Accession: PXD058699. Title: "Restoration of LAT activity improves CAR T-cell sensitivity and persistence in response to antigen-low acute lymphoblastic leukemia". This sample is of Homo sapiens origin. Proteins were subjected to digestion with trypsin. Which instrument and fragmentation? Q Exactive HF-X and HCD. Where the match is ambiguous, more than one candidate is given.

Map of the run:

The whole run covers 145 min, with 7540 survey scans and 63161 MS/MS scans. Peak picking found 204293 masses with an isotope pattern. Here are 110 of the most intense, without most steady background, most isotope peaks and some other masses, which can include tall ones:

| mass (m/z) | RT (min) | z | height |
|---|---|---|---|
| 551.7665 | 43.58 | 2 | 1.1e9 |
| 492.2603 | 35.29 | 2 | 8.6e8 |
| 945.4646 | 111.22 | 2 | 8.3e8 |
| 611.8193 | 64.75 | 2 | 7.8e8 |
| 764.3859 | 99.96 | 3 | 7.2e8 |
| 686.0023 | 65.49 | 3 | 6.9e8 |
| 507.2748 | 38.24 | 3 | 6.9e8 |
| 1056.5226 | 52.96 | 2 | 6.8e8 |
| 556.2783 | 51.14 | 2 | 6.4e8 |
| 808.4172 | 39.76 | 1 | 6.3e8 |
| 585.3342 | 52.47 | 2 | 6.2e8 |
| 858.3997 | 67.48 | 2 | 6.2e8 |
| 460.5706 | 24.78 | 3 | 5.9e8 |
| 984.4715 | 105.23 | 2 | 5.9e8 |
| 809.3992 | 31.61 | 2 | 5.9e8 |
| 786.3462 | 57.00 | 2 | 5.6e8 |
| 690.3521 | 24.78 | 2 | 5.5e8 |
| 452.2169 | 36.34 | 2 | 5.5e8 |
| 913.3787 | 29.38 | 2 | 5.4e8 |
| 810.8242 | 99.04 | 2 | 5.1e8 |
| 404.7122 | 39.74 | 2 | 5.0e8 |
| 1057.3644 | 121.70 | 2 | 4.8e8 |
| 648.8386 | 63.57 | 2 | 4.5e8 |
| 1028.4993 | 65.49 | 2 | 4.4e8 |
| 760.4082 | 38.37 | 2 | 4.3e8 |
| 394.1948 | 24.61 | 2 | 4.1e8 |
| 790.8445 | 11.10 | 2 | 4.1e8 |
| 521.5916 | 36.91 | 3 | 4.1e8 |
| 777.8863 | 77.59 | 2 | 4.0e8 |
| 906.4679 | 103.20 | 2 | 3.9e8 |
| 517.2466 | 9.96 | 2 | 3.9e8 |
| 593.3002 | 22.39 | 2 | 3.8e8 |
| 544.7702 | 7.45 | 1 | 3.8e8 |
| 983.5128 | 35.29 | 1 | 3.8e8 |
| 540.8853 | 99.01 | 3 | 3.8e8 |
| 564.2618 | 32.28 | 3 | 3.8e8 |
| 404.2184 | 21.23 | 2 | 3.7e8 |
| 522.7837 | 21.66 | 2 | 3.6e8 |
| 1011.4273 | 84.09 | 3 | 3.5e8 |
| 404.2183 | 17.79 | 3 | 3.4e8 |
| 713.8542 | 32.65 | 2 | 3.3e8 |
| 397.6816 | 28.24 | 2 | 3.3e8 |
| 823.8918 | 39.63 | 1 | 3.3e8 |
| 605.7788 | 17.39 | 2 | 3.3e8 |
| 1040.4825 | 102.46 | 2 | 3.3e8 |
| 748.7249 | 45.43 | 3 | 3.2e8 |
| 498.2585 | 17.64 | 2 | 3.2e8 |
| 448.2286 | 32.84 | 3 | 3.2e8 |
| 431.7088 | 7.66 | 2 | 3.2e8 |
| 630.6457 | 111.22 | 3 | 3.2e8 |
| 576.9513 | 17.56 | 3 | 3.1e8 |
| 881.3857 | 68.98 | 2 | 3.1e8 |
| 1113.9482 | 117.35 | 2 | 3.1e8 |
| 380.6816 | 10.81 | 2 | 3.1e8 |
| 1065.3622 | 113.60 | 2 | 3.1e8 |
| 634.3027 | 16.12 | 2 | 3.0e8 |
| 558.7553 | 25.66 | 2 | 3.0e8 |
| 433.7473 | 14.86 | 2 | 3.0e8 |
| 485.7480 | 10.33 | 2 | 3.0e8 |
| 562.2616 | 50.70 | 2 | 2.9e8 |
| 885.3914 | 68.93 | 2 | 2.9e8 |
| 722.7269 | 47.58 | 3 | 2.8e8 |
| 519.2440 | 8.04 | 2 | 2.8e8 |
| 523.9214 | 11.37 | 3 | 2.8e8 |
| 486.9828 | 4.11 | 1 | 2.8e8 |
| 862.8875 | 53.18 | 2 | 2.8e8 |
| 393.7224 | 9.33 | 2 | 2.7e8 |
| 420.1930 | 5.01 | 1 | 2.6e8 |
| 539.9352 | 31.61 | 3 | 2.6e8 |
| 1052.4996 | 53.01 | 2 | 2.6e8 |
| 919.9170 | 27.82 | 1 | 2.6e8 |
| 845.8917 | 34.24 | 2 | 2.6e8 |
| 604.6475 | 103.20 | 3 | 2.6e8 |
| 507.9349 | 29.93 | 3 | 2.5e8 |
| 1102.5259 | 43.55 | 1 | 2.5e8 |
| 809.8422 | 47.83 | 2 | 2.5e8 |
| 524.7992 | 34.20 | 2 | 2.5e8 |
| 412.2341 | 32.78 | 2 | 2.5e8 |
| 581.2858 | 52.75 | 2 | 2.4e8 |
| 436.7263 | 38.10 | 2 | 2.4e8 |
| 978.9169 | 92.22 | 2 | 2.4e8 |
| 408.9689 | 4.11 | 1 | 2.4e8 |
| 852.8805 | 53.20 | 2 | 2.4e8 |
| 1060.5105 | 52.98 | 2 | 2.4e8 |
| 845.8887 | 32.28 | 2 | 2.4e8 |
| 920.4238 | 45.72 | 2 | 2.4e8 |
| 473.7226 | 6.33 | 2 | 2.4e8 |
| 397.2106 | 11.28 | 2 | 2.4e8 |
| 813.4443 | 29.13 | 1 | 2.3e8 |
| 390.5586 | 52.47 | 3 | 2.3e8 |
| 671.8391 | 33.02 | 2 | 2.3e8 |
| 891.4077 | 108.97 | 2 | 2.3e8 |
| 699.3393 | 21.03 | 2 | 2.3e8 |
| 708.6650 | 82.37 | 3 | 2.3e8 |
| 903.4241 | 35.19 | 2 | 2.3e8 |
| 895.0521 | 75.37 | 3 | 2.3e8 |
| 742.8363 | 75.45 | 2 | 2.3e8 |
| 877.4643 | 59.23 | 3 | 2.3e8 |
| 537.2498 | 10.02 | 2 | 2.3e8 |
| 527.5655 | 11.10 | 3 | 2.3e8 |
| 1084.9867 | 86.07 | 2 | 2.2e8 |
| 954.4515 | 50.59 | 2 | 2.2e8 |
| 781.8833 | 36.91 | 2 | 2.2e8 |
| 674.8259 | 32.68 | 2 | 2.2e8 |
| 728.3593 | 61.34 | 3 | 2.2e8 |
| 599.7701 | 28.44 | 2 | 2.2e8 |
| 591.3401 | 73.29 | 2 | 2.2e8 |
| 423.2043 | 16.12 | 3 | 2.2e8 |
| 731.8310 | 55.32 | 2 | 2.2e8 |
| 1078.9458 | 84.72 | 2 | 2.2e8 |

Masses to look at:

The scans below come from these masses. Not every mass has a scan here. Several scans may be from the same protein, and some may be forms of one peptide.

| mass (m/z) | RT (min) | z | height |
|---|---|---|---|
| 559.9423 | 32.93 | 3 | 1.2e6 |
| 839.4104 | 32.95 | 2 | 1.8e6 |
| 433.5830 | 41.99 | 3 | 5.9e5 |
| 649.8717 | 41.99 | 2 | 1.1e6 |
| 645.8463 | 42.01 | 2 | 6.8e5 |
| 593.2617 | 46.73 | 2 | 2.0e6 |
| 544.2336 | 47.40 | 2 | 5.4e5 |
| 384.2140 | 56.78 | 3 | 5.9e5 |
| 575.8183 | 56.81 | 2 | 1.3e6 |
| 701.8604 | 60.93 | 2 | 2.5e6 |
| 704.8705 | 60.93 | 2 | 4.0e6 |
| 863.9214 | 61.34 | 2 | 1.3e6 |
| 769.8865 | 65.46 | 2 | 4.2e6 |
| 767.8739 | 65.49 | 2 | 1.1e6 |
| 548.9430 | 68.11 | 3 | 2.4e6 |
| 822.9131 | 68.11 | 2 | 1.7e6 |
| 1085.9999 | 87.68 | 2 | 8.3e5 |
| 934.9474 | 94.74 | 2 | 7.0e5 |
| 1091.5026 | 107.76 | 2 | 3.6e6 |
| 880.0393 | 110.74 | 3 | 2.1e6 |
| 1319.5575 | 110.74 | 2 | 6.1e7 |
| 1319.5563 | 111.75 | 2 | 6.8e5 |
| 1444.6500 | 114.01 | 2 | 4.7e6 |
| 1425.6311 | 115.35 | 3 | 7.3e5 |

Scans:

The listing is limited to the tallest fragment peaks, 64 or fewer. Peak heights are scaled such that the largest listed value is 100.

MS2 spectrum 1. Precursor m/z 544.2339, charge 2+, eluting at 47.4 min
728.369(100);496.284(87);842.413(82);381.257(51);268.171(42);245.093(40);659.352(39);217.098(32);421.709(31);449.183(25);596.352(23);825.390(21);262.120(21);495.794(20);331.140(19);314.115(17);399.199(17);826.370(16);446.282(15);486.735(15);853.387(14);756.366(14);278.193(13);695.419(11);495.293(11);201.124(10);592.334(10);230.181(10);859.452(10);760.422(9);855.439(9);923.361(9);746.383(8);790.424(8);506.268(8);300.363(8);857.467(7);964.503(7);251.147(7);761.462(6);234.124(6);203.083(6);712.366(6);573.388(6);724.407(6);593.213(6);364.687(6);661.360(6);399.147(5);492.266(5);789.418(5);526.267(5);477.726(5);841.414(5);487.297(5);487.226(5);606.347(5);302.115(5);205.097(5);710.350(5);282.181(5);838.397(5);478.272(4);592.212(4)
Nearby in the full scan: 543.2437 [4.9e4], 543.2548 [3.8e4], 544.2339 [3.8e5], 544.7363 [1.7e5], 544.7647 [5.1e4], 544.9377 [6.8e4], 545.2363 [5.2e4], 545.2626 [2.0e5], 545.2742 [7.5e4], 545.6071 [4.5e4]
Proposed sequence: FNS[Phospho]YDISR[Label:13C(6)]
Conf.: 99%
From: DENN domain-containing protein 5A (DENND5A, Q6IQ26)
Annotation:
int. IS	201.124
a2	234.124
b2-NH3	245.093
y2-NH3	251.147
b2	262.120
y2	268.171
b3-H3PO4	331.140
y6-H3PO4²⁺	364.687
y3	381.257
y7-H3PO4²⁺	421.709
y4-H2O	478.272
y4	496.284
y5	659.352
y6-H3PO4	728.369
y7-H3PO4	842.413
y7-NH3	923.361

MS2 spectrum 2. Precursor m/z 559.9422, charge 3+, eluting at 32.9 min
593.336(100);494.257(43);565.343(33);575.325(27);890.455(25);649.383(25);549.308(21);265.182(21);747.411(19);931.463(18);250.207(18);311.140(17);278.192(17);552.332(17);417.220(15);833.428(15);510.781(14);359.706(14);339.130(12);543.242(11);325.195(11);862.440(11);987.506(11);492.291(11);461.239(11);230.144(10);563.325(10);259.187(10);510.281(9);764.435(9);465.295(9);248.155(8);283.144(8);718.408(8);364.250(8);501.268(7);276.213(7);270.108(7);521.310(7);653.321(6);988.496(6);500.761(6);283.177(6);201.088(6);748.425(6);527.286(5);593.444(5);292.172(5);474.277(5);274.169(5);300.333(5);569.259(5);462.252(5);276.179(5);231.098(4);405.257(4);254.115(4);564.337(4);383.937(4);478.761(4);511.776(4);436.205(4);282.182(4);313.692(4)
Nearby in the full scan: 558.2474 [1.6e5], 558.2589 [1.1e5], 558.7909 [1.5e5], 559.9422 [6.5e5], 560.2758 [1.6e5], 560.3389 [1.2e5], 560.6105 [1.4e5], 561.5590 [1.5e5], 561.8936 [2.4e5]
Proposed sequence: LR[Label:13C(6)]ESTPGDS[Phospho]PSTVNK[Label:2H(4)]
Conf.: 99%
From: Ubiquitin-associated protein 2 (UBAP2, Q5T6F2)
Annotation:
y2-NH3	248.155
b2-NH3	259.187
y2	265.182
int. PGD	270.108
b2	276.213
int. R[Label:13C(6)]E	292.172
y6²⁺	325.195
y7-H3PO4²⁺	359.706
y3	364.250
b3	405.257
y8-H3PO4²⁺	417.220
y4	465.295
b4-H2O	474.277
b4	492.291
y10-H3PO4²⁺	494.257
prec-H3PO4³⁺	527.286
y10²⁺	543.242
y5	552.332
a5	565.343
b5-H2O	575.325
b5	593.336
y6	649.383
y7-H3PO4	718.408
b7	747.411
y8-H3PO4	833.428
b8	862.440
y9-H3PO4	890.455
b9-H3PO4	931.463
y10-H3PO4	987.506

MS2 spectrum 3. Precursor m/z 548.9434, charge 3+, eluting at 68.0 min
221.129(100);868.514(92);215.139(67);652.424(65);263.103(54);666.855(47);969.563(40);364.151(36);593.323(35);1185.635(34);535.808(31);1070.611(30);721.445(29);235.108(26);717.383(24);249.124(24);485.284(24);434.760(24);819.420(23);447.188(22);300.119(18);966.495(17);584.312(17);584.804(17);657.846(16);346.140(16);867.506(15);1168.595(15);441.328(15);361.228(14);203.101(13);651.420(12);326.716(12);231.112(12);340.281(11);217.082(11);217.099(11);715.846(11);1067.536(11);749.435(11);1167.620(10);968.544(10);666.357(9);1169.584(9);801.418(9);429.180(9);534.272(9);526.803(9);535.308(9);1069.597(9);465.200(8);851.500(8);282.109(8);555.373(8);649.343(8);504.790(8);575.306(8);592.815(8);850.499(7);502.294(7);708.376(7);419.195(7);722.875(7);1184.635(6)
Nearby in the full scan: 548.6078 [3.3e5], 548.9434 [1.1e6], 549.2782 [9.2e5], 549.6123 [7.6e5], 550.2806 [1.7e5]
Proposed sequence: LTFDTTFS[Phospho]PNTGK[Label:2H(4)]K[Label:2H(4)]
Conf.: 99%
From: Non-selective voltage-gated ion channel VDAC2 (VDAC2, P45880)
Annotation:
int. TT	203.101
b2	215.139
int. DT	217.082
int. TF-CO	221.129
int. TF-H2O	231.112
int. FD-CO	235.108
int. TF	249.124
int. FD	263.103
y6²⁺	326.716
y3	340.281
int. TFD-H2O	346.140
y7-H3PO4²⁺	361.228
int. TFD	364.151
y8-H3PO4²⁺	434.760
y4	441.328
int. TFDT	465.200
y9-H3PO4²⁺	485.284
int. PNTGK[Label:2H(4)]	502.294
y9²⁺	534.272
y10-H3PO4²⁺	535.808
y5	555.373
y10²⁺	584.804
y11-H3PO4²⁺	593.323
y6	652.424
y12-H3PO4²⁺	666.855
y12²⁺	715.846
y13-H3PO4²⁺	717.383
y7-H3PO4	721.445
y7-H2O	801.418
y7	819.420
y8-H3PO4	868.514
y8	966.495
y9-H3PO4	969.563
y9	1067.536
y10-H3PO4	1070.611
y10	1168.595
y11-H3PO4	1185.635

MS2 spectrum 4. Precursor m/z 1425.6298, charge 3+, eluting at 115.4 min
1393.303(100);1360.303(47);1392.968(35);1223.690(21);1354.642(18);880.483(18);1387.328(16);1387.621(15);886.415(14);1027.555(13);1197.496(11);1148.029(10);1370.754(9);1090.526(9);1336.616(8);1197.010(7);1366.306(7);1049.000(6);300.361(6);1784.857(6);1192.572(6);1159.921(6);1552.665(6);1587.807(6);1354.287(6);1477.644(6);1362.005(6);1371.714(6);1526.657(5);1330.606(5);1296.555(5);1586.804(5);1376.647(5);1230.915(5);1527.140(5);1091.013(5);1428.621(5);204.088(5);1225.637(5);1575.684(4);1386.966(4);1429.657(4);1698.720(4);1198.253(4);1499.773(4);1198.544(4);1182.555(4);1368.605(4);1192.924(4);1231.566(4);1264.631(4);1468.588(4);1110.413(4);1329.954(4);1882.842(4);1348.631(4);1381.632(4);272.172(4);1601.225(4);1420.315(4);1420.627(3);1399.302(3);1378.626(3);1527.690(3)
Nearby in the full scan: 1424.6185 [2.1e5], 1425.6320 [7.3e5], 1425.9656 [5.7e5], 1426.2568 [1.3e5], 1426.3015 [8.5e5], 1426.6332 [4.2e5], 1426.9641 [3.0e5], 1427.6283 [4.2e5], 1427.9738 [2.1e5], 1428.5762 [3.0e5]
Proposed sequence: GDEADDER[Label:13C(6)]SELISEGR[Label:13C(6)]PVET[Phospho]DS[Phospho]ESEFPVFPTALTSER[Label:13C(6)]
Conf.: 65%
Not ruled out: GDEADDER[Label:13C(6)]SELISEGR[Label:13C(6)]PVET[Phospho]DSES[Phospho]EFPVFPTALTSER[Label:13C(6)] 15%; GDEADDER[Label:13C(6)]SELIS[Phospho]EGR[Label:13C(6)]PVETDS[Phospho]ESEFPVFPTALTSER[Label:13C(6)] 5%
From: Rho GTPase-activating protein 21 (ARHGAP21, Q5T5U3)
Annotation, taking the likeliest candidate:
y8	880.483
b16²⁺	886.415
y9	1027.555
b19²⁺	1049.000
b20-H3PO4²⁺	1090.526
b10	1110.413
b21-H3PO4²⁺	1148.029
b21²⁺	1197.010
y11	1223.690
b12	1336.616
y12	1370.754
prec-H3PO4³⁺	1392.968
prec-H3PO4³⁺ M+1	1393.303
b26-H3PO4²⁺	1477.644
y13	1499.773
y26²⁺	1526.657
b14	1552.665
b28-H3PO4²⁺	1575.684
y14	1586.804
y14 M+1	1587.807
y16-H3PO4	1784.857
y16	1882.842

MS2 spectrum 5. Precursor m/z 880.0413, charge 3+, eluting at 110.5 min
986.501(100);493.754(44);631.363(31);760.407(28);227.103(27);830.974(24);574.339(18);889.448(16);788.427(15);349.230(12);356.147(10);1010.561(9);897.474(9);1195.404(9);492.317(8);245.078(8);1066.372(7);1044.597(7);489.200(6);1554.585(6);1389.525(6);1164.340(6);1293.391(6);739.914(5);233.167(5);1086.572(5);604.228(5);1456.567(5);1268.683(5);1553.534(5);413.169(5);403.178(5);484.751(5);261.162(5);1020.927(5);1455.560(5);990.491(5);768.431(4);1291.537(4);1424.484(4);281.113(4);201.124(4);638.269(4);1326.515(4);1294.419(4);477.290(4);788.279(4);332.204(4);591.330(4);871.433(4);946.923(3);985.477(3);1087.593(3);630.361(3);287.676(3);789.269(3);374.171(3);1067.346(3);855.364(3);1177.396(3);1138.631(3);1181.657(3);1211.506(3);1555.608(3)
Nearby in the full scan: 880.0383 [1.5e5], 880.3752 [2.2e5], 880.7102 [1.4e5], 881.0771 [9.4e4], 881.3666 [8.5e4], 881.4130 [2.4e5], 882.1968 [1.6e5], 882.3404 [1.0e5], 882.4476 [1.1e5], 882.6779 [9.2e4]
Proposed sequence: LFPEFDDS[Phospho]DYDEVPEEGPGAPAR[Label:13C(6)]
Conf.: 98%
From: Arf-GAP with Rho-GAP domain, ANK repeat and PH domain-containing protein 1 (ARAP1, Q96P48)
Annotation:
int. PE	227.103
a2	233.167
int. DE	245.078
b2	261.162
y6²⁺	287.676
y3-NH3	332.204
y3	349.230
int. PEE	356.147
int. FPE	374.171
int. PEEG	413.169
y5	477.290
y10-H2O²⁺	484.751
int. PEFD	489.200
y10²⁺	493.754
y6	574.339
int. PEFDD	604.228
y7	631.363
y8	760.407
y9-H2O	871.433
y9	889.448
y10	986.501
b10-H3PO4	1211.506
b11-H3PO4	1326.515
b11	1424.484
b12-H3PO4	1455.560
b12-H3PO4 M+1	1456.567
b12	1553.534

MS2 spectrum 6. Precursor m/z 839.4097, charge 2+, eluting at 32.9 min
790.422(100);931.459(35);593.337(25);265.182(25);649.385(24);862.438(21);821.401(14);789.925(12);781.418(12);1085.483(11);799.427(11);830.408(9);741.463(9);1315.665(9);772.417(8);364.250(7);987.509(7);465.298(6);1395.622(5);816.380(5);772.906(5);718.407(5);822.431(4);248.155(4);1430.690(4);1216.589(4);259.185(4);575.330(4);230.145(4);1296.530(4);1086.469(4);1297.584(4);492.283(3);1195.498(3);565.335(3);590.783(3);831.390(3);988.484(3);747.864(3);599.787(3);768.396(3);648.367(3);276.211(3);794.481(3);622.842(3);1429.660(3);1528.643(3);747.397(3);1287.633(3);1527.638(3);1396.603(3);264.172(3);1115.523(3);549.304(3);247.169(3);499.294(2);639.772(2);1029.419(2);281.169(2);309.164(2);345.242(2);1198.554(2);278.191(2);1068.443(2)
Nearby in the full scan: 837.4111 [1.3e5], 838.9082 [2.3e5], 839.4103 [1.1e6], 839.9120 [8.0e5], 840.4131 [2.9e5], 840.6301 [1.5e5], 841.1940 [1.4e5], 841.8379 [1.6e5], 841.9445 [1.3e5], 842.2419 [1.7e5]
Same neutral mass as scan 2, in a different charge state and at about the same time. Shared peaks include that scan's b2, b4, b5, b8, y2, y3, y4 and y6.
Proposed sequence: LR[Label:13C(6)]ESTPGDS[Phospho]PSTVNK[Label:2H(4)]
Conf.: 99%
From: Ubiquitin-associated protein 2 (UBAP2, Q5T6F2)
Annotation:
y2-H2O	247.169
y2-NH3	248.155
b2-NH3	259.185
y2	265.182
b2	276.211
y3	364.250
y4	465.298
b4	492.283
b5-H2O	575.330
b5	593.337
y6	649.385
y7-H3PO4	718.407
prec-H3PO4²⁺	790.422
y7	816.380
prec-H2O²⁺	830.408
b8	862.438
b9-H3PO4	931.459
y10-H3PO4	987.509
y10-NH3	1068.443
y10	1085.483
b11-H2O	1195.498
b12-H3PO4	1216.589
b13-H3PO4	1315.665
b13-H2O	1395.622
b13-NH3	1396.603

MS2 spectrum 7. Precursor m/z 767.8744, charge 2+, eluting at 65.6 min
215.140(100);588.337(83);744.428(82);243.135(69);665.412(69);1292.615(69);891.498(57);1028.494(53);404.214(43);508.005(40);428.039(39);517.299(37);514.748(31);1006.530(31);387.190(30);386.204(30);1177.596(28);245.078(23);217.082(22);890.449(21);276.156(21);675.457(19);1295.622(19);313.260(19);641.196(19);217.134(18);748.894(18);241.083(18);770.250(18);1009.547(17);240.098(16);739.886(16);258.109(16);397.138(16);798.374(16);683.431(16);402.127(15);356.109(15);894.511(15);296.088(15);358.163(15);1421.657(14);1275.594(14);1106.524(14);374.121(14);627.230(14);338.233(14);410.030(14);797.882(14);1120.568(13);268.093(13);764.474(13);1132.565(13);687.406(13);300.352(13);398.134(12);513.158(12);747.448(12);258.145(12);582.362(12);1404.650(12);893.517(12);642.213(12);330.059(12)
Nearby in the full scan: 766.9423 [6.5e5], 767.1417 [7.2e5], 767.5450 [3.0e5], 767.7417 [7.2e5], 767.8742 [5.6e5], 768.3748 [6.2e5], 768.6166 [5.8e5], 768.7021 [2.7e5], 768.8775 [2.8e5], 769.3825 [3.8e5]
Proposed sequence: IEDGNDFGVAIQEK
Conf.: 99%
From: Proteasome activator complex subunit 2 (PSME2, Q9UL46)
Annotation:
a2	215.140
int. ED-CO	217.082
int. QE-H2O	240.098
b2	243.135
int. ED	245.078
int. QE	258.109
y2-H2O	258.145
y2	276.156
b3	358.163
y3-H2O	386.204
y3-NH3	387.190
int. DGND	402.127
y3	404.214
y4	517.299
y5	588.337
b6-NH3	627.230
y6	687.406
y7	744.428
y8	891.498
y9	1006.530
y10	1120.568
y11	1177.596
y12-NH3	1275.594
y12	1292.615
y13	1421.657

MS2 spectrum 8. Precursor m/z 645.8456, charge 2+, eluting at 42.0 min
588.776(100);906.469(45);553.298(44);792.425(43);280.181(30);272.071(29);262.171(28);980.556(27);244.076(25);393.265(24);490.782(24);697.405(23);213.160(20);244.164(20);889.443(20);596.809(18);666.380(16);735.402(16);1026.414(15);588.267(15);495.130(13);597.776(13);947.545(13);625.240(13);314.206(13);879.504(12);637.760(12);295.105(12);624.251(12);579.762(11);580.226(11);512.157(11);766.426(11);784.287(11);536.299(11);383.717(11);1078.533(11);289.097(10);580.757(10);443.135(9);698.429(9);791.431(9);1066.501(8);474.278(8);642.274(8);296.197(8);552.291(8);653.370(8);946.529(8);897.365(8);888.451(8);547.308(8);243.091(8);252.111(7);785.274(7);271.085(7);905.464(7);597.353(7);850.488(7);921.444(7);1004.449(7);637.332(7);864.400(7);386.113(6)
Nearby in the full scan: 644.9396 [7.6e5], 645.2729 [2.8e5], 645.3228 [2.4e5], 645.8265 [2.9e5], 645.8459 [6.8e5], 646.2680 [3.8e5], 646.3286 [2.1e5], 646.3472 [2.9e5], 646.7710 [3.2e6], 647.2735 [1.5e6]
Proposed sequence: LVTIS[Phospho]PNNKPK
Conf.: 99%
From: DENN domain-containing protein 5A (DENND5A, Q6IQ26)
Annotation:
b2	213.160
y2	244.164
b3-H2O	296.197
b3	314.206
y7-H3PO4²⁺	383.717
y9-H3PO4²⁺	490.782
prec-NH3²⁺	637.332
y6	697.405
y7-H3PO4	766.426
y7	864.400
y8-H3PO4	879.504
y9-H3PO4	980.556
y9	1078.533

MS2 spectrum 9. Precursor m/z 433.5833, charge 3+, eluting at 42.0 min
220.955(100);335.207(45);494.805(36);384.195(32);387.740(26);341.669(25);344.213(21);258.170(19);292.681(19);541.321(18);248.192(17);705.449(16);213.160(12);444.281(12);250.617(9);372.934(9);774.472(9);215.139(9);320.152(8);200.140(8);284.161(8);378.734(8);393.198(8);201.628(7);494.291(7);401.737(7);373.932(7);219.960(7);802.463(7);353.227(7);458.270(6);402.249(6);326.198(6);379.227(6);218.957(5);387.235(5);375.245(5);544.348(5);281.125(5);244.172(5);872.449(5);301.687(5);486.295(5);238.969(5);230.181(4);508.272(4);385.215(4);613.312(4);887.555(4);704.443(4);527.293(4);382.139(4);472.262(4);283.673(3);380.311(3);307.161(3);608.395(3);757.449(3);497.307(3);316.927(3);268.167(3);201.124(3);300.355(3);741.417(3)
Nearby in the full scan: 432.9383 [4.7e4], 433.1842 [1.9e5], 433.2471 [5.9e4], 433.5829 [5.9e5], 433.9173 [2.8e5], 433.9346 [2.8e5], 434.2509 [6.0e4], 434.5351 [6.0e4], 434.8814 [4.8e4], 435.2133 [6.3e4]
Relative to scan 8, this peptide measures about 8.05 Da heavier. Recurring here: that scan's b2. Moved by the same mass: that scan's y6 to 705.449, y7 to 872.449.
Proposed sequence: LVTIS[Phospho]PNNK[Label:2H(4)]PK[Label:2H(4)]
Conf.: 99%
From: DENN domain-containing protein 5A (DENND5A, Q6IQ26)
Annotation:
b2	213.160
y2-H2O	230.181
y2	248.192
y6²⁺	353.227
y3	380.311
int. TIS[Phospho]	382.139
y7-H3PO4²⁺	387.740
y8-H3PO4²⁺	444.281
y9-H3PO4²⁺	494.805
y5	608.395
y6	705.449
y7-H3PO4	774.472
y7	872.449
y8-H3PO4	887.555

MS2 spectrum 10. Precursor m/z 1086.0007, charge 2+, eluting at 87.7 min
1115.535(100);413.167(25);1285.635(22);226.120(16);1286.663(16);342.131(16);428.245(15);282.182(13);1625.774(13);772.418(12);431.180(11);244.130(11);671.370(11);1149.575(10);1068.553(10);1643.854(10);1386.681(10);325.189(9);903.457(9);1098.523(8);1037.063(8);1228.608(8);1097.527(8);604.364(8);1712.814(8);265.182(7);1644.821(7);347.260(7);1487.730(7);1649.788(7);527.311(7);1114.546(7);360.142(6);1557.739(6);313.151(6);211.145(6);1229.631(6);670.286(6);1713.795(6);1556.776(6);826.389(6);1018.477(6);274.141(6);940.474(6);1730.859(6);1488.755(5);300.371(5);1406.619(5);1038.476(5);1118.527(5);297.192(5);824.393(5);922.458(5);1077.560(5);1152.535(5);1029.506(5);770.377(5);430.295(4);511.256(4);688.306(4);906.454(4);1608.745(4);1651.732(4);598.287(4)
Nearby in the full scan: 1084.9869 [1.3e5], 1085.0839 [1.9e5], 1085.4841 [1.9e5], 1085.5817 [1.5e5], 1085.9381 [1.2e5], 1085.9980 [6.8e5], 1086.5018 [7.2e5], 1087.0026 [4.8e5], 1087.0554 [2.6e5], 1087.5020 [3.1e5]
Proposed sequence: GVSVSSS[Phospho]TTGLPDMTGSVYNK[Label:2H(4)]
Conf.: 50%
Not ruled out: GVSVSS[Phospho]STTGLPDMTGSVYNK[Label:2H(4)] 25%; GVSVS[Phospho]SSTTGLPDMTGSVYNK[Label:2H(4)] 20%; GVS[Phospho]VSSSTTGLPDMTGSVYNK[Label:2H(4)] 5%
From: Ubiquitin-associated protein 2 (UBAP2, Q5T6F2)
Annotation, taking the likeliest candidate:
int. LP	211.145
b3-H2O	226.120
b3	244.130
y2	265.182
int. SVS	274.141
b4-H2O	325.189
y3	428.245
y4	527.311
y6	671.370
y7	772.418
y8	903.457
y9	1018.477
y10-H2O	1097.527
y10-NH3	1098.523
y10	1115.535
y11	1228.608
y12	1285.635
y13	1386.681
y14	1487.730
y15-H3PO4	1556.776

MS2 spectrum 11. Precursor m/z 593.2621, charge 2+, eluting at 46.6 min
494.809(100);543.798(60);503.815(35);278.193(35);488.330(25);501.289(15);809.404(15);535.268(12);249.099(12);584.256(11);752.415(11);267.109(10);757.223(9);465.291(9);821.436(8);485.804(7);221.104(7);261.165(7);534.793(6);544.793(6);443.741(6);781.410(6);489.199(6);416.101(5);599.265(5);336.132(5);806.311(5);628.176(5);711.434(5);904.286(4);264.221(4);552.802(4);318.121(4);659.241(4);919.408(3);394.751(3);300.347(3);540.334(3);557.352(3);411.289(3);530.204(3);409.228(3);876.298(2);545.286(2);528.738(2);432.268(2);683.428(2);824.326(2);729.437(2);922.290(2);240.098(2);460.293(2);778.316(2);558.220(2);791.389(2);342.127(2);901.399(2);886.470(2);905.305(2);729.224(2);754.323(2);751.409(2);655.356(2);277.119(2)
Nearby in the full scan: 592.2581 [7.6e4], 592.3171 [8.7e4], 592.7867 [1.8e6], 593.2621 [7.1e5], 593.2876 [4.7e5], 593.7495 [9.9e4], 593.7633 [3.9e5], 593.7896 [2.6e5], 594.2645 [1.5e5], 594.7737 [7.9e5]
Proposed sequence: EHS[Phospho]PDEFIK[Label:2H(4)]
Conf.: 99%
From: N-myc-interactor (NMI, Q13287)
Annotation:
b2-H2O	249.099
y2	264.221
b2	267.109
b3-H3PO4	336.132
y3	411.289
b3-H2O	416.101
y8²⁺	528.738
y4	540.334
prec-H2O²⁺	584.256
b5-H2O	628.176
y5	655.356
y6	752.415
b6-H2O	757.223
y7-H3PO4	821.436
b7-H3PO4	824.326
y7-H2O	901.399
b7-H2O	904.286
y7	919.408
b7	922.290

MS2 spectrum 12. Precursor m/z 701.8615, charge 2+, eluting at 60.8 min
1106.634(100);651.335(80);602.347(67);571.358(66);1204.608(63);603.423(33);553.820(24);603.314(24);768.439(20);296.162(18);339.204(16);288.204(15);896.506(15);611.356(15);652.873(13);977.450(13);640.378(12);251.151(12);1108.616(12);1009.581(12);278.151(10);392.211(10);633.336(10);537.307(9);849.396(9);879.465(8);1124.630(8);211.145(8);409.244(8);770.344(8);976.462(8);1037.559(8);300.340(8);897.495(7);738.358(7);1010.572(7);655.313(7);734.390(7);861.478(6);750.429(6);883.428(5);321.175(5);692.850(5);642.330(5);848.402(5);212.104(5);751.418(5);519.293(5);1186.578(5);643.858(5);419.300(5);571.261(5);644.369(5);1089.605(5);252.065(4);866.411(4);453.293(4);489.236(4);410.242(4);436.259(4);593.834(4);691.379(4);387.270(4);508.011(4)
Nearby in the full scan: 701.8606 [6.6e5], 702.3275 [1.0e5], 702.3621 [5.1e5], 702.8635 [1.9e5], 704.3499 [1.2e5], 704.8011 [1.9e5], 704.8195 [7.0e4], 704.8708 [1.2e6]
Proposed sequence: TPPLQQS[Phospho]PSVIR
Conf.: 99%
From: DENN domain-containing protein 5A (DENND5A, Q6IQ26)
Annotation:
int. PL	211.145
b3-H2O	278.151
y2	288.204
b3	296.162
int. PLQ	339.204
y3	387.270
b4	409.244
int. PPLQ	436.259
b5-H2O	519.293
b5	537.307
y10-H3PO4²⁺	553.820
y5	571.358
y11-H3PO4²⁺	602.347
y6-H3PO4	640.378
y11-H2O²⁺	642.330
y11²⁺	651.335
prec-H3PO4²⁺	652.873
prec-H2O²⁺	692.850
b7-H3PO4	734.390
y6	738.358
y7-H3PO4	768.439
y7-H2O	848.402
y7-NH3	849.396
y7	866.411
y8-H3PO4	896.506
y8-H2O	976.462
y8-NH3	977.450
y9-H3PO4	1009.581
y10-H3PO4	1106.634
y10	1204.608

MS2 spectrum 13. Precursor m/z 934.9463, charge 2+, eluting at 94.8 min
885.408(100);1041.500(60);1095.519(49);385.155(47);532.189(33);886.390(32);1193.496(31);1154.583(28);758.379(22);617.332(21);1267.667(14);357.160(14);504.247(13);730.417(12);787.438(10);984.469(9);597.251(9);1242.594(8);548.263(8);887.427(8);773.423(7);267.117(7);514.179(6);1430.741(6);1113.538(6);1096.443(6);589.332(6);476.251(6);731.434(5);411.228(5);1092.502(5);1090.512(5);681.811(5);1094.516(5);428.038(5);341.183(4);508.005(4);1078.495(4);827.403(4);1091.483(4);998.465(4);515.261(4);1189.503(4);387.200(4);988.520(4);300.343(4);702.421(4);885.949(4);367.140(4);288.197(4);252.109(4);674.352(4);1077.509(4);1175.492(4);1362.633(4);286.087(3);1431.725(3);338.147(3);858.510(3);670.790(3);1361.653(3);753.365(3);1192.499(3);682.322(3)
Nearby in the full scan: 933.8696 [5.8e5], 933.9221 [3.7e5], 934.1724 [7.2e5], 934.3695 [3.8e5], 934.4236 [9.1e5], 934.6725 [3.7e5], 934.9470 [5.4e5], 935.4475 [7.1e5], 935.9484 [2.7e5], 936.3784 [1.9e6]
Proposed sequence: LSS[Phospho]AYLLGVPGSEQPDR
Conf.: 60%
Not ruled out: LS[Phospho]SAYLLGVPGSEQPDR 35%
From: Arf-GAP with Rho-GAP domain, ANK repeat and PH domain-containing protein 1 (ARAP1, Q96P48)
Annotation, taking the likeliest candidate:
b4-H3PO4	341.183
y3	387.200
b5-H3PO4	504.247
y4	515.261
b6-H3PO4	617.332
b7-H3PO4	730.417
b8-H3PO4	787.438
b8	885.408
prec-H3PO4²⁺	885.949
b9	984.469
y10	1041.500
y11	1154.583
y12	1267.667
y13	1430.741

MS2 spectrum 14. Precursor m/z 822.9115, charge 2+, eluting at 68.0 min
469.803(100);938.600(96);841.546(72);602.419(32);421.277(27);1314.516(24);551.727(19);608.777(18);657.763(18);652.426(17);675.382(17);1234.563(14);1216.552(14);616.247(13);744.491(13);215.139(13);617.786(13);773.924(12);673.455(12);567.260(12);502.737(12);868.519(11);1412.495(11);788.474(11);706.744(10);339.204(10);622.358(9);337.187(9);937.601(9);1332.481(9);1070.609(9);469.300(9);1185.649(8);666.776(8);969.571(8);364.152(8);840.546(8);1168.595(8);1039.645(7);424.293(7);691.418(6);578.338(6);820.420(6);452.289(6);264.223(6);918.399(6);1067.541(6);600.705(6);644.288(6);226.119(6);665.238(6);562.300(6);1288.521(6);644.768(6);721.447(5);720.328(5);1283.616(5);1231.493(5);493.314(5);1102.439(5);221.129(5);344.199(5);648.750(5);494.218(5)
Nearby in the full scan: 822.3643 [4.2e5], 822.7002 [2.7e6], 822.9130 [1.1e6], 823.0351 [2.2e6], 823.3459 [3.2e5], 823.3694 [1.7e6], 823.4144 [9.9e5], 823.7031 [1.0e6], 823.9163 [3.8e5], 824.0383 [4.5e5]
Same neutral mass as scan 3, at another charge and at about the same time. Recurring here: that scan's b2, y6, y9 and y10.
Proposed sequence: LTFDTTFS[Phospho]PNTGK[Label:2H(4)]K[Label:2H(4)]
Conf.: 90%
From: Non-selective voltage-gated ion channel VDAC2 (VDAC2, P45880)
Annotation:
b2	215.139
b3-H2O	344.199
y6	652.426
y7-H3PO4	721.447
prec-H3PO4²⁺	773.924
y8-H3PO4	868.519
y9-H3PO4	969.571
y9	1067.541
y10-H3PO4	1070.609
y10	1168.595
y11-H3PO4	1185.649
y11	1283.616
b11-NH3	1288.521

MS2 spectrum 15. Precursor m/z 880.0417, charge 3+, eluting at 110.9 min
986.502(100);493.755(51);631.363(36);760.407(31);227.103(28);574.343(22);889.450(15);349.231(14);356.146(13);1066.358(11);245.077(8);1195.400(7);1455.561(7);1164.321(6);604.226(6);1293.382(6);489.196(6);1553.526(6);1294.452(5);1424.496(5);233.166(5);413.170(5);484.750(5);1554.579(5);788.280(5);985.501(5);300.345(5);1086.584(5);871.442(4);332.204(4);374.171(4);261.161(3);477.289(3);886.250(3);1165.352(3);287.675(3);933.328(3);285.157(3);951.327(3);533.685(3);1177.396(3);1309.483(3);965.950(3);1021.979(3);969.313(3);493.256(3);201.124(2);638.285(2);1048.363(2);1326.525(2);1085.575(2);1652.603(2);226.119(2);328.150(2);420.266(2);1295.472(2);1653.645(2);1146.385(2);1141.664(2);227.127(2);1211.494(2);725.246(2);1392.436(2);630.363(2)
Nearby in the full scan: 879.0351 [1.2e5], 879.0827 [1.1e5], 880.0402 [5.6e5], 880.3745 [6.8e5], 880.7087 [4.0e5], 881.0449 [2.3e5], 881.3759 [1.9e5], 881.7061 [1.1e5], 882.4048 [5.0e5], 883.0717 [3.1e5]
The same precursor as scan 5 and at about the same time. Recurring here: that scan's y5, y6, y6²⁺, y7, y8, y9, y10 and y10²⁺.
Proposed sequence: LFPEFDDS[Phospho]DYDEVPEEGPGAPAR[Label:13C(6)]
Conf.: 99%
From: Arf-GAP with Rho-GAP domain, ANK repeat and PH domain-containing protein 1 (ARAP1, Q96P48)
Annotation:
int. PGA	226.119
int. PE	227.103
a2	233.166
int. DE	245.077
b2	261.161
y6²⁺	287.675
y3-NH3	332.204
y3	349.231
int. PEE	356.146
int. FPE	374.171
int. PEEG	413.170
y4	420.266
y5	477.289
y10-H2O²⁺	484.750
int. PEFD	489.196
y10²⁺	493.755
y6	574.343
int. PEFDD	604.226
y7	631.363
y8	760.407
y9-H2O	871.442
y9	889.450
y10	986.502
y11	1085.575
b10-H3PO4	1211.494
b10	1309.483
b11-H3PO4	1326.525
b11	1424.496
b12-H3PO4	1455.561
b12	1553.526
b13	1652.603

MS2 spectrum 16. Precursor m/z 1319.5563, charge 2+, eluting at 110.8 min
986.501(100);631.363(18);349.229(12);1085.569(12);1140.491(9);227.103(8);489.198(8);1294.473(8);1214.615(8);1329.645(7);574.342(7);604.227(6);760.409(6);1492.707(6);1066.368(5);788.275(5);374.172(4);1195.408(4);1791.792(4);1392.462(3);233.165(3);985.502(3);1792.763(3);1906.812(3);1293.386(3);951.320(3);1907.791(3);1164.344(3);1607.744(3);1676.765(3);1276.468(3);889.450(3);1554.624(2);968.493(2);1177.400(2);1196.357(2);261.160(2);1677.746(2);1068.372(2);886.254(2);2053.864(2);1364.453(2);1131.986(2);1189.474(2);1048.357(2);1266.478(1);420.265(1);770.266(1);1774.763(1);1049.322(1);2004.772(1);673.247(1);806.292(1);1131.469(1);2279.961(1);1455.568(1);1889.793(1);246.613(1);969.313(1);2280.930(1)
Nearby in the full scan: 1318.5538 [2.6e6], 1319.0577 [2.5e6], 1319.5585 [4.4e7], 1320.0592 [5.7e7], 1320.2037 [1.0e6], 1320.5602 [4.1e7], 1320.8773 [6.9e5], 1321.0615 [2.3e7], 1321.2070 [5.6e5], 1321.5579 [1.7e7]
The same neutral mass as scan 5, in a different charge state and at about the same time. Recurring here: scan 5's b2, y3, y6, y7, y8, y9 and y10.
Proposed sequence: LFPEFDDS[Phospho]DYDEVPEEGPGAPAR[Label:13C(6)]
Conf.: 99%
From: Arf-GAP with Rho-GAP domain, ANK repeat and PH domain-containing protein 1 (ARAP1, Q96P48)
Annotation:
int. PE	227.103
a2	233.165
b2	261.160
y3	349.229
int. FPE	374.172
y4	420.265
int. PEFD	489.198
y6	574.342
int. PEFDD	604.227
y7	631.363
y8	760.409
y9	889.450
y10-H2O	968.493
y10	986.501
y11	1085.569
y21-H3PO4²⁺	1140.491
y21²⁺	1189.474
y12	1214.615
y13	1329.645
b12-H3PO4	1455.568
y14	1492.707
b13-H3PO4	1554.624
y15	1607.744
y16-H3PO4	1676.765
y17-H3PO4	1791.792
y18-H3PO4	1906.812
y18	2004.772
y19-H3PO4	2053.864
y21-H3PO4	2279.961

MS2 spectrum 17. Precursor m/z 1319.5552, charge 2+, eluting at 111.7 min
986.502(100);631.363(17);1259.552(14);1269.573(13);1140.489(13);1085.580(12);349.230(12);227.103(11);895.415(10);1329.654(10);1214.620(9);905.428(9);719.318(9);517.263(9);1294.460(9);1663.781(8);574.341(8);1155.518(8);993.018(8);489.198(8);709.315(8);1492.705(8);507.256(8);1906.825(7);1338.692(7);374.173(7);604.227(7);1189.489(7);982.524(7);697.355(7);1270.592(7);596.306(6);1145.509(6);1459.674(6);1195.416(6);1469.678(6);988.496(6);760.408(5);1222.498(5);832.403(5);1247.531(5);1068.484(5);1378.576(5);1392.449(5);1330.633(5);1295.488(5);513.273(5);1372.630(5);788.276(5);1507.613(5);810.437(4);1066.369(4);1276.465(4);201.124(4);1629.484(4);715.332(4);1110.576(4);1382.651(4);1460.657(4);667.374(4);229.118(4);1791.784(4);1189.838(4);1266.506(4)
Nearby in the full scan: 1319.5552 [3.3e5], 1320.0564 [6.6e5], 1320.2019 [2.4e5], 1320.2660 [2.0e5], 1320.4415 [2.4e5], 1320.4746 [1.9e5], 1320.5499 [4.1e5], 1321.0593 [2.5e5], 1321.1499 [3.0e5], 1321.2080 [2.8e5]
Same precursor as scan 16. Shared peaks include that scan's y7, y8, y10, y11, y12, y13, y14 and y21²⁺.
Proposed sequence: LFPEFDDS[Phospho]DYDEVPEEGPGAPAR[Label:13C(6)]
Conf.: 99%
From: Arf-GAP with Rho-GAP domain, ANK repeat and PH domain-containing protein 1 (ARAP1, Q96P48)
Annotation:
y3	349.230
int. FPE	374.173
int. PEFD	489.198
y6	574.341
int. PEFDD	604.227
y7	631.363
y8	760.408
y10	986.502
y11	1085.580
y21-H3PO4²⁺	1140.489
y21²⁺	1189.489
y12	1214.620
y13	1329.654
y14	1492.705
y17-H3PO4	1791.784
y18-H3PO4	1906.825

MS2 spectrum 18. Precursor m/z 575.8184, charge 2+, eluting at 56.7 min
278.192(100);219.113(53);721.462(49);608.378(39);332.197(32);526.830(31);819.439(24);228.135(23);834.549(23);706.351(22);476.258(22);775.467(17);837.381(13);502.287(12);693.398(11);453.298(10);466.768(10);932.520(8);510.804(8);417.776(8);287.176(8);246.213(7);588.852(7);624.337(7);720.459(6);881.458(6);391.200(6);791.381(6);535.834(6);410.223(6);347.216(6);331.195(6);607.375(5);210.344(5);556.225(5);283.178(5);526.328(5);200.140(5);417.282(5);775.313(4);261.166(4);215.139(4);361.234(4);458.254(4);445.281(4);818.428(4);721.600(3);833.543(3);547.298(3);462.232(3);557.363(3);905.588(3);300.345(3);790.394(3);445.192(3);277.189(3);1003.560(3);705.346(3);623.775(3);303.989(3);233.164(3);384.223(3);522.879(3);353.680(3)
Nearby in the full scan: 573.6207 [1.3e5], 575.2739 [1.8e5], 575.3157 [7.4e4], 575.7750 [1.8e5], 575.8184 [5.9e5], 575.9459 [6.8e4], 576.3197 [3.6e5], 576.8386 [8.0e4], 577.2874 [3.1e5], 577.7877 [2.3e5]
Proposed sequence: FAILK[Label:2H(4)]ES[Phospho]PR[Label:13C(6)]
Conf.: 99%
From: Rho GTPase-activating protein 21 (ARHGAP21, Q5T5U3)
Annotation:
b2	219.113
int. LK[Label:2H(4)]	246.213
y2-NH3	261.166
y2	278.192
b3	332.197
y3-H3PO4	347.216
y5²⁺	353.680
y6-H3PO4²⁺	361.234
y6²⁺	410.223
y7-H3PO4²⁺	417.776
y3	445.192
b4	445.281
y8-H3PO4²⁺	453.298
y7-NH3²⁺	458.254
y7²⁺	466.768
y4-H3PO4	476.258
y8²⁺	502.287
prec-H3PO4²⁺	526.830
y4-H2O	556.225
y5-H3PO4	608.378
y5	706.351
y6-H3PO4	721.462
b7-H3PO4	775.467
y6	819.439
y7-H3PO4	834.549
y8-H3PO4	905.588
y7	932.520
y8	1003.560

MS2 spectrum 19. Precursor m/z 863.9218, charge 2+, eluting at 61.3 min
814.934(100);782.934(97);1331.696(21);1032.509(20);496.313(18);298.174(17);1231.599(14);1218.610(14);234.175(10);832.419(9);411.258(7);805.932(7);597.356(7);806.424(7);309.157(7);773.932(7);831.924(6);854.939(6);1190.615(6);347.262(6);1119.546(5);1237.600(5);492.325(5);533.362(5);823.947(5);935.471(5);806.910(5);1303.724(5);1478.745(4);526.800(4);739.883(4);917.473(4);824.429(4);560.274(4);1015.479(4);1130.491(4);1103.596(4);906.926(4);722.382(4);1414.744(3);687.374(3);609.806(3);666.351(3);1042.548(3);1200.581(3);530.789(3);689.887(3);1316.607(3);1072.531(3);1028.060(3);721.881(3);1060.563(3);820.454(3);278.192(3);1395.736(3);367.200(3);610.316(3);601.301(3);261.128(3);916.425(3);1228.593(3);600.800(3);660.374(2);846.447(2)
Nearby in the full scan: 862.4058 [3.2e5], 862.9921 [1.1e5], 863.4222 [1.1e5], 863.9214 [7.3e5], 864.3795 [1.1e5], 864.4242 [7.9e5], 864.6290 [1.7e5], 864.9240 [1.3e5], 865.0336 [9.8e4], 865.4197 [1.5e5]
Proposed sequence: SVS[Phospho]QER[Label:13C(6)]LEDSVLM[Oxidation]K[Label:2H(4)]
Conf.: 70%
Not ruled out: S[Phospho]VSQER[Label:13C(6)]LEDSVLM[Oxidation]K[Label:2H(4)] 25%
From: Rho GTPase-activating protein 21 (ARHGAP21, Q5T5U3)
Annotation, taking the likeliest candidate:
y2-CH4SO	234.175
int. LM[Oxidation]	261.128
y2	298.174
y3-CH4SO	347.262
y3	411.258
y5-CH4SO	533.362
b10-H3PO4²⁺	560.274
y5	597.356
b11-H3PO4²⁺	609.806
b12-H3PO4²⁺	666.351
y11²⁺	687.374
y12-H3PO4²⁺	721.881
y12-H3PO4²⁺ M+1	722.382
prec-H3PO4²⁺	814.934
prec-CH4SO²⁺	831.924
prec-CH4SO²⁺ M+1	832.419
b8-H3PO4	917.473
b9-H3PO4	1032.509
b10-H3PO4	1119.546
b9	1130.491
b11-H3PO4	1218.610
b11	1316.607
b12-H3PO4	1331.696
b13-H3PO4	1478.745

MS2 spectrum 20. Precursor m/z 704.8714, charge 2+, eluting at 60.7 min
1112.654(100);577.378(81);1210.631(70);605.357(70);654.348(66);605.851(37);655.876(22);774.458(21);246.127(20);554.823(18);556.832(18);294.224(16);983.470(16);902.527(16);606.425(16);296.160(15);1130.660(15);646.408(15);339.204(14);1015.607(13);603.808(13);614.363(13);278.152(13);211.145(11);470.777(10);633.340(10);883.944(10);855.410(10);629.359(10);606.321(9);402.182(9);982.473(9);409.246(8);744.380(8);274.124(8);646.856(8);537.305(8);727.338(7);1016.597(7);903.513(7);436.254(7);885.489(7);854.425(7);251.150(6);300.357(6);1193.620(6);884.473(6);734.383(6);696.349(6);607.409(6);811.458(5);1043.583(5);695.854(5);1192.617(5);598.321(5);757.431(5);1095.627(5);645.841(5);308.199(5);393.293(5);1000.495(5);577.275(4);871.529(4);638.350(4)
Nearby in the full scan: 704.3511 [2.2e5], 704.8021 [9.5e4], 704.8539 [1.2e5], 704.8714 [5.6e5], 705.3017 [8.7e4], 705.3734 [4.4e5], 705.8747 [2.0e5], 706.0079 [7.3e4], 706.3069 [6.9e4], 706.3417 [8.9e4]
Relative to scan 12, this peptide measures about 6.02 Da heavier. The peaks in common include that scan's b3, b4 and b5. Moved by the same mass: that scan's y2 to 294.224, y3 to 393.293, y5 to 577.378, y6 to 744.380, y10 to 1210.631.
Proposed sequence: TPPLQQS[Phospho]PSVIR[Label:13C(6)]
Conf.: 99%
From: DENN domain-containing protein 5A (DENND5A, Q6IQ26)
Annotation:
int. PL	211.145
b3-H2O	278.152
y2	294.224
b3	296.160
int. PPL	308.199
int. PLQ	339.204
y3	393.293
b4	409.246
int. PPLQ	436.254
b5	537.305
y10-H3PO4²⁺	556.832
y5	577.378
y11-H3PO4²⁺	605.357
y11²⁺	654.348
prec-H3PO4²⁺	655.876
b7-H3PO4	734.383
y6	744.380
y7-H3PO4	774.458
y7-H2O	854.425
y7-NH3	855.410
y8-NH3	983.470
y8	1000.495
y9-H3PO4	1015.607
y10-H3PO4	1112.654
y10-H2O	1192.617
y10-H2O M+1	1193.620
y10	1210.631

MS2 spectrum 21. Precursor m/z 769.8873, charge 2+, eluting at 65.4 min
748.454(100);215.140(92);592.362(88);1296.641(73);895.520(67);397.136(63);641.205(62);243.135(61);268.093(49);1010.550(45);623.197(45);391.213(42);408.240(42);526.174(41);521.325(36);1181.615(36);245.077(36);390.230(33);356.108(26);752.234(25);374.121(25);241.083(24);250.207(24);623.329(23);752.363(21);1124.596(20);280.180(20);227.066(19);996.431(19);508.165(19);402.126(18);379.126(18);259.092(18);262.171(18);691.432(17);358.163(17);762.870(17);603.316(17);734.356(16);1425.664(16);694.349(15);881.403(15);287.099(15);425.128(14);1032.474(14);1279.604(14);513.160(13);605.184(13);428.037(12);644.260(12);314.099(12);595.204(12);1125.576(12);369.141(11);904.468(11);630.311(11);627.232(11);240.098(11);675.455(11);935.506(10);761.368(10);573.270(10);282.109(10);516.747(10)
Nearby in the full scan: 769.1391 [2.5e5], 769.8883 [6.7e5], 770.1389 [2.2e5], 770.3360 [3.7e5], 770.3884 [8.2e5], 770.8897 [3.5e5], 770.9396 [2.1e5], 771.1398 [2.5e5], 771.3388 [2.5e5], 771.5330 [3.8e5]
Against scan 7, the neutral mass is about 4.03 Da heavier. The peaks in common include that scan's b2 and b3. Shifted by that mass: that scan's y2 to 280.180, y3 to 408.240, y4 to 521.325, y5 to 592.362, y6 to 691.432.
Proposed sequence: IEDGNDFGVAIQEK[Label:2H(4)]
Conf.: 99%
From: Proteasome activator complex subunit 2 (PSME2, Q9UL46)
Annotation:
a2	215.140
int. ED-H2O	227.066
b2	243.135
int. ED	245.077
y2-H2O	262.171
y2	280.180
int. DGN	287.099
b3	358.163
y3-H2O	390.230
y3-NH3	391.213
int. DGND	402.126
y3	408.240
y4	521.325
y5	592.362
b6-NH3	627.232
b6	644.260
y6	691.432
y7	748.454
prec-NH3²⁺	761.368
y8	895.520
y9	1010.550
y10	1124.596
y11	1181.615
y12-NH3	1279.604
y12	1296.641

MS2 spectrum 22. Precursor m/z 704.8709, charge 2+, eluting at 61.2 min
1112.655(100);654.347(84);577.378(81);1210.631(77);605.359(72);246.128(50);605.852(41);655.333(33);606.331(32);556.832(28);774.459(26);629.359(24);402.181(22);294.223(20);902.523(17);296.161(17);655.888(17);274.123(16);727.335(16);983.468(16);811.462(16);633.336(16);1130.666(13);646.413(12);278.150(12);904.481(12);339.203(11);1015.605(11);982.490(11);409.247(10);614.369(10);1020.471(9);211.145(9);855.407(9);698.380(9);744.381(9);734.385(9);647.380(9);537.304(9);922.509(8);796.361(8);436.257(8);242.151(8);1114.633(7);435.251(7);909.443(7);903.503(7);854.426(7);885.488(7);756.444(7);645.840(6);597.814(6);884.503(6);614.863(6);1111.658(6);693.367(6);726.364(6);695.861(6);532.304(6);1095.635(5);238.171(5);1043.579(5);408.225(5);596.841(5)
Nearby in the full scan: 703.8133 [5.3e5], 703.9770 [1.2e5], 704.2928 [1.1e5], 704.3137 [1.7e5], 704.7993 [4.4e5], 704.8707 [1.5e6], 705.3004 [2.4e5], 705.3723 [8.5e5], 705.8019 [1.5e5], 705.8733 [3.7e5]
Same precursor as scan 20 and at about the same time. Recurring here: that scan's b3, b4, b5, y2, y5, y6, y10 and y11²⁺.
Proposed sequence: TPPLQQS[Phospho]PSVIR[Label:13C(6)]
Conf.: 99%
From: DENN domain-containing protein 5A (DENND5A, Q6IQ26)
Annotation:
int. PL	211.145
int. LQ	242.151
b3-H2O	278.150
y2	294.223
b3	296.161
int. PLQ	339.203
b4	409.247
int. PPLQ	436.257
b5	537.304
y10-H3PO4²⁺	556.832
y5	577.378
y11-H3PO4²⁺	605.359
y11-NH3²⁺	645.840
y11²⁺	654.347
prec-H3PO4²⁺	655.888
prec-H2O²⁺	695.861
y6-H2O	726.364
b7-H3PO4	734.385
y6	744.381
y7-H3PO4	774.459
y7-H2O	854.426
y7-NH3	855.407
y8-H3PO4	902.523
y8-H2O	982.490
y8-NH3	983.468
y9-H3PO4	1015.605
y10-H3PO4	1112.655
y10	1210.631

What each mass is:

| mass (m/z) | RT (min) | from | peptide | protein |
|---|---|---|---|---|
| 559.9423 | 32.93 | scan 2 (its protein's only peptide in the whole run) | LR[Label:13C(6)]ESTPGDS[Phospho]PSTVNK[Label:2H(4)] | UBAP2 (rests on one peptide) |
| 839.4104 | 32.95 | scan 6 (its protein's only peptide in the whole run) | LR[Label:13C(6)]ESTPGDS[Phospho]PSTVNK[Label:2H(4)] | UBAP2 (rests on one peptide) |
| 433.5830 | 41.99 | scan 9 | LVTIS[Phospho]PNNK[Label:2H(4)]PK[Label:2H(4)] | DENND5A |
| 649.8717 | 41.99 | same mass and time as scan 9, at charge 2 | LVTIS[Phospho]PNNK[Label:2H(4)]PK[Label:2H(4)] | DENND5A |
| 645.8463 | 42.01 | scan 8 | LVTIS[Phospho]PNNKPK | DENND5A |
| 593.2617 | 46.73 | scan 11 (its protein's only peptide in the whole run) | EHS[Phospho]PDEFIK[Label:2H(4)] | NMI (rests on one peptide) |
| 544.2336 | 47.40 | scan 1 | FNS[Phospho]YDISR[Label:13C(6)] | DENND5A |
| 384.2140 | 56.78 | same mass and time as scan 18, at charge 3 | FAILK[Label:2H(4)]ES[Phospho]PR[Label:13C(6)] | ARHGAP21 |
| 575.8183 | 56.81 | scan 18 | FAILK[Label:2H(4)]ES[Phospho]PR[Label:13C(6)] | ARHGAP21 |
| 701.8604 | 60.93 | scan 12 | TPPLQQS[Phospho]PSVIR | DENND5A |
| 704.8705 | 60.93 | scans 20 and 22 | TPPLQQS[Phospho]PSVIR[Label:13C(6)] | DENND5A |
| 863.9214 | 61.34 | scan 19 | SVS[Phospho]QER[Label:13C(6)]LEDSVLM[Oxidation]K[Label:2H(4)] (site uncertain) | ARHGAP21 |
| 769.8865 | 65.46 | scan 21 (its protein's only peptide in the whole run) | IEDGNDFGVAIQEK[Label:2H(4)] | PSME2 (rests on one peptide) |
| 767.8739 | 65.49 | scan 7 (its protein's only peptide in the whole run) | IEDGNDFGVAIQEK | PSME2 (rests on one peptide) |
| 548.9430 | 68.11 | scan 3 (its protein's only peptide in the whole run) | LTFDTTFS[Phospho]PNTGK[Label:2H(4)]K[Label:2H(4)] | VDAC2 (rests on one peptide) |
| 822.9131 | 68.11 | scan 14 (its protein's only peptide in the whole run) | LTFDTTFS[Phospho]PNTGK[Label:2H(4)]K[Label:2H(4)] | VDAC2 (rests on one peptide) |
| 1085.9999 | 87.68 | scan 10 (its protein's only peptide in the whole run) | GVSVSSS[Phospho]TTGLPDMTGSVYNK[Label:2H(4)] (site uncertain) | UBAP2 (rests on one peptide) |
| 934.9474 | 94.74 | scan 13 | LSS[Phospho]AYLLGVPGSEQPDR (site uncertain) | ARAP1 |
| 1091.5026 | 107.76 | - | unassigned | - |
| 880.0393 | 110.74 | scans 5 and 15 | LFPEFDDS[Phospho]DYDEVPEEGPGAPAR[Label:13C(6)] | ARAP1 |
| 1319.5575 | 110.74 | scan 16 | LFPEFDDS[Phospho]DYDEVPEEGPGAPAR[Label:13C(6)] | ARAP1 |
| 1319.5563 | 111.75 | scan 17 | LFPEFDDS[Phospho]DYDEVPEEGPGAPAR[Label:13C(6)] | ARAP1 |
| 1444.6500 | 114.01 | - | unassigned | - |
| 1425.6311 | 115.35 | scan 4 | GDEADDER[Label:13C(6)]SELISEGR[Label:13C(6)]PVET[Phospho]DS[Phospho]ESEFPVFPTALTSER[Label:13C(6)] (site uncertain) | ARHGAP21 |

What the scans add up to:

- Scans 1, 8, 9, 12, 20 and 22: 3 peptides of DENN domain-containing protein 5A (DENND5A, Q6IQ26). These scans cover residues 191-198, 1079-1090 and 1092-1102 of its 1287 residues.
- Scans 2, 6 and 10: 2 peptides of Ubiquitin-associated protein 2 (UBAP2, Q5T6F2). These scans cover residues 465-479 and 1002-1022 of its 1119 residues.
- Scans 4, 18 and 19: 3 peptides of Rho GTPase-activating protein 21 (ARHGAP21, Q5T5U3). These scans cover residues 457-470, 1521-1529 and 1616-1652 of its 1958 residues.
- Scans 5, 13, 15, 16 and 17: 2 peptides of Arf-GAP with Rho-GAP domain, ANK repeat and PH domain-containing protein 1 (ARAP1, Q96P48). These scans cover residues 222-244 and 427-443 of its 1450 residues.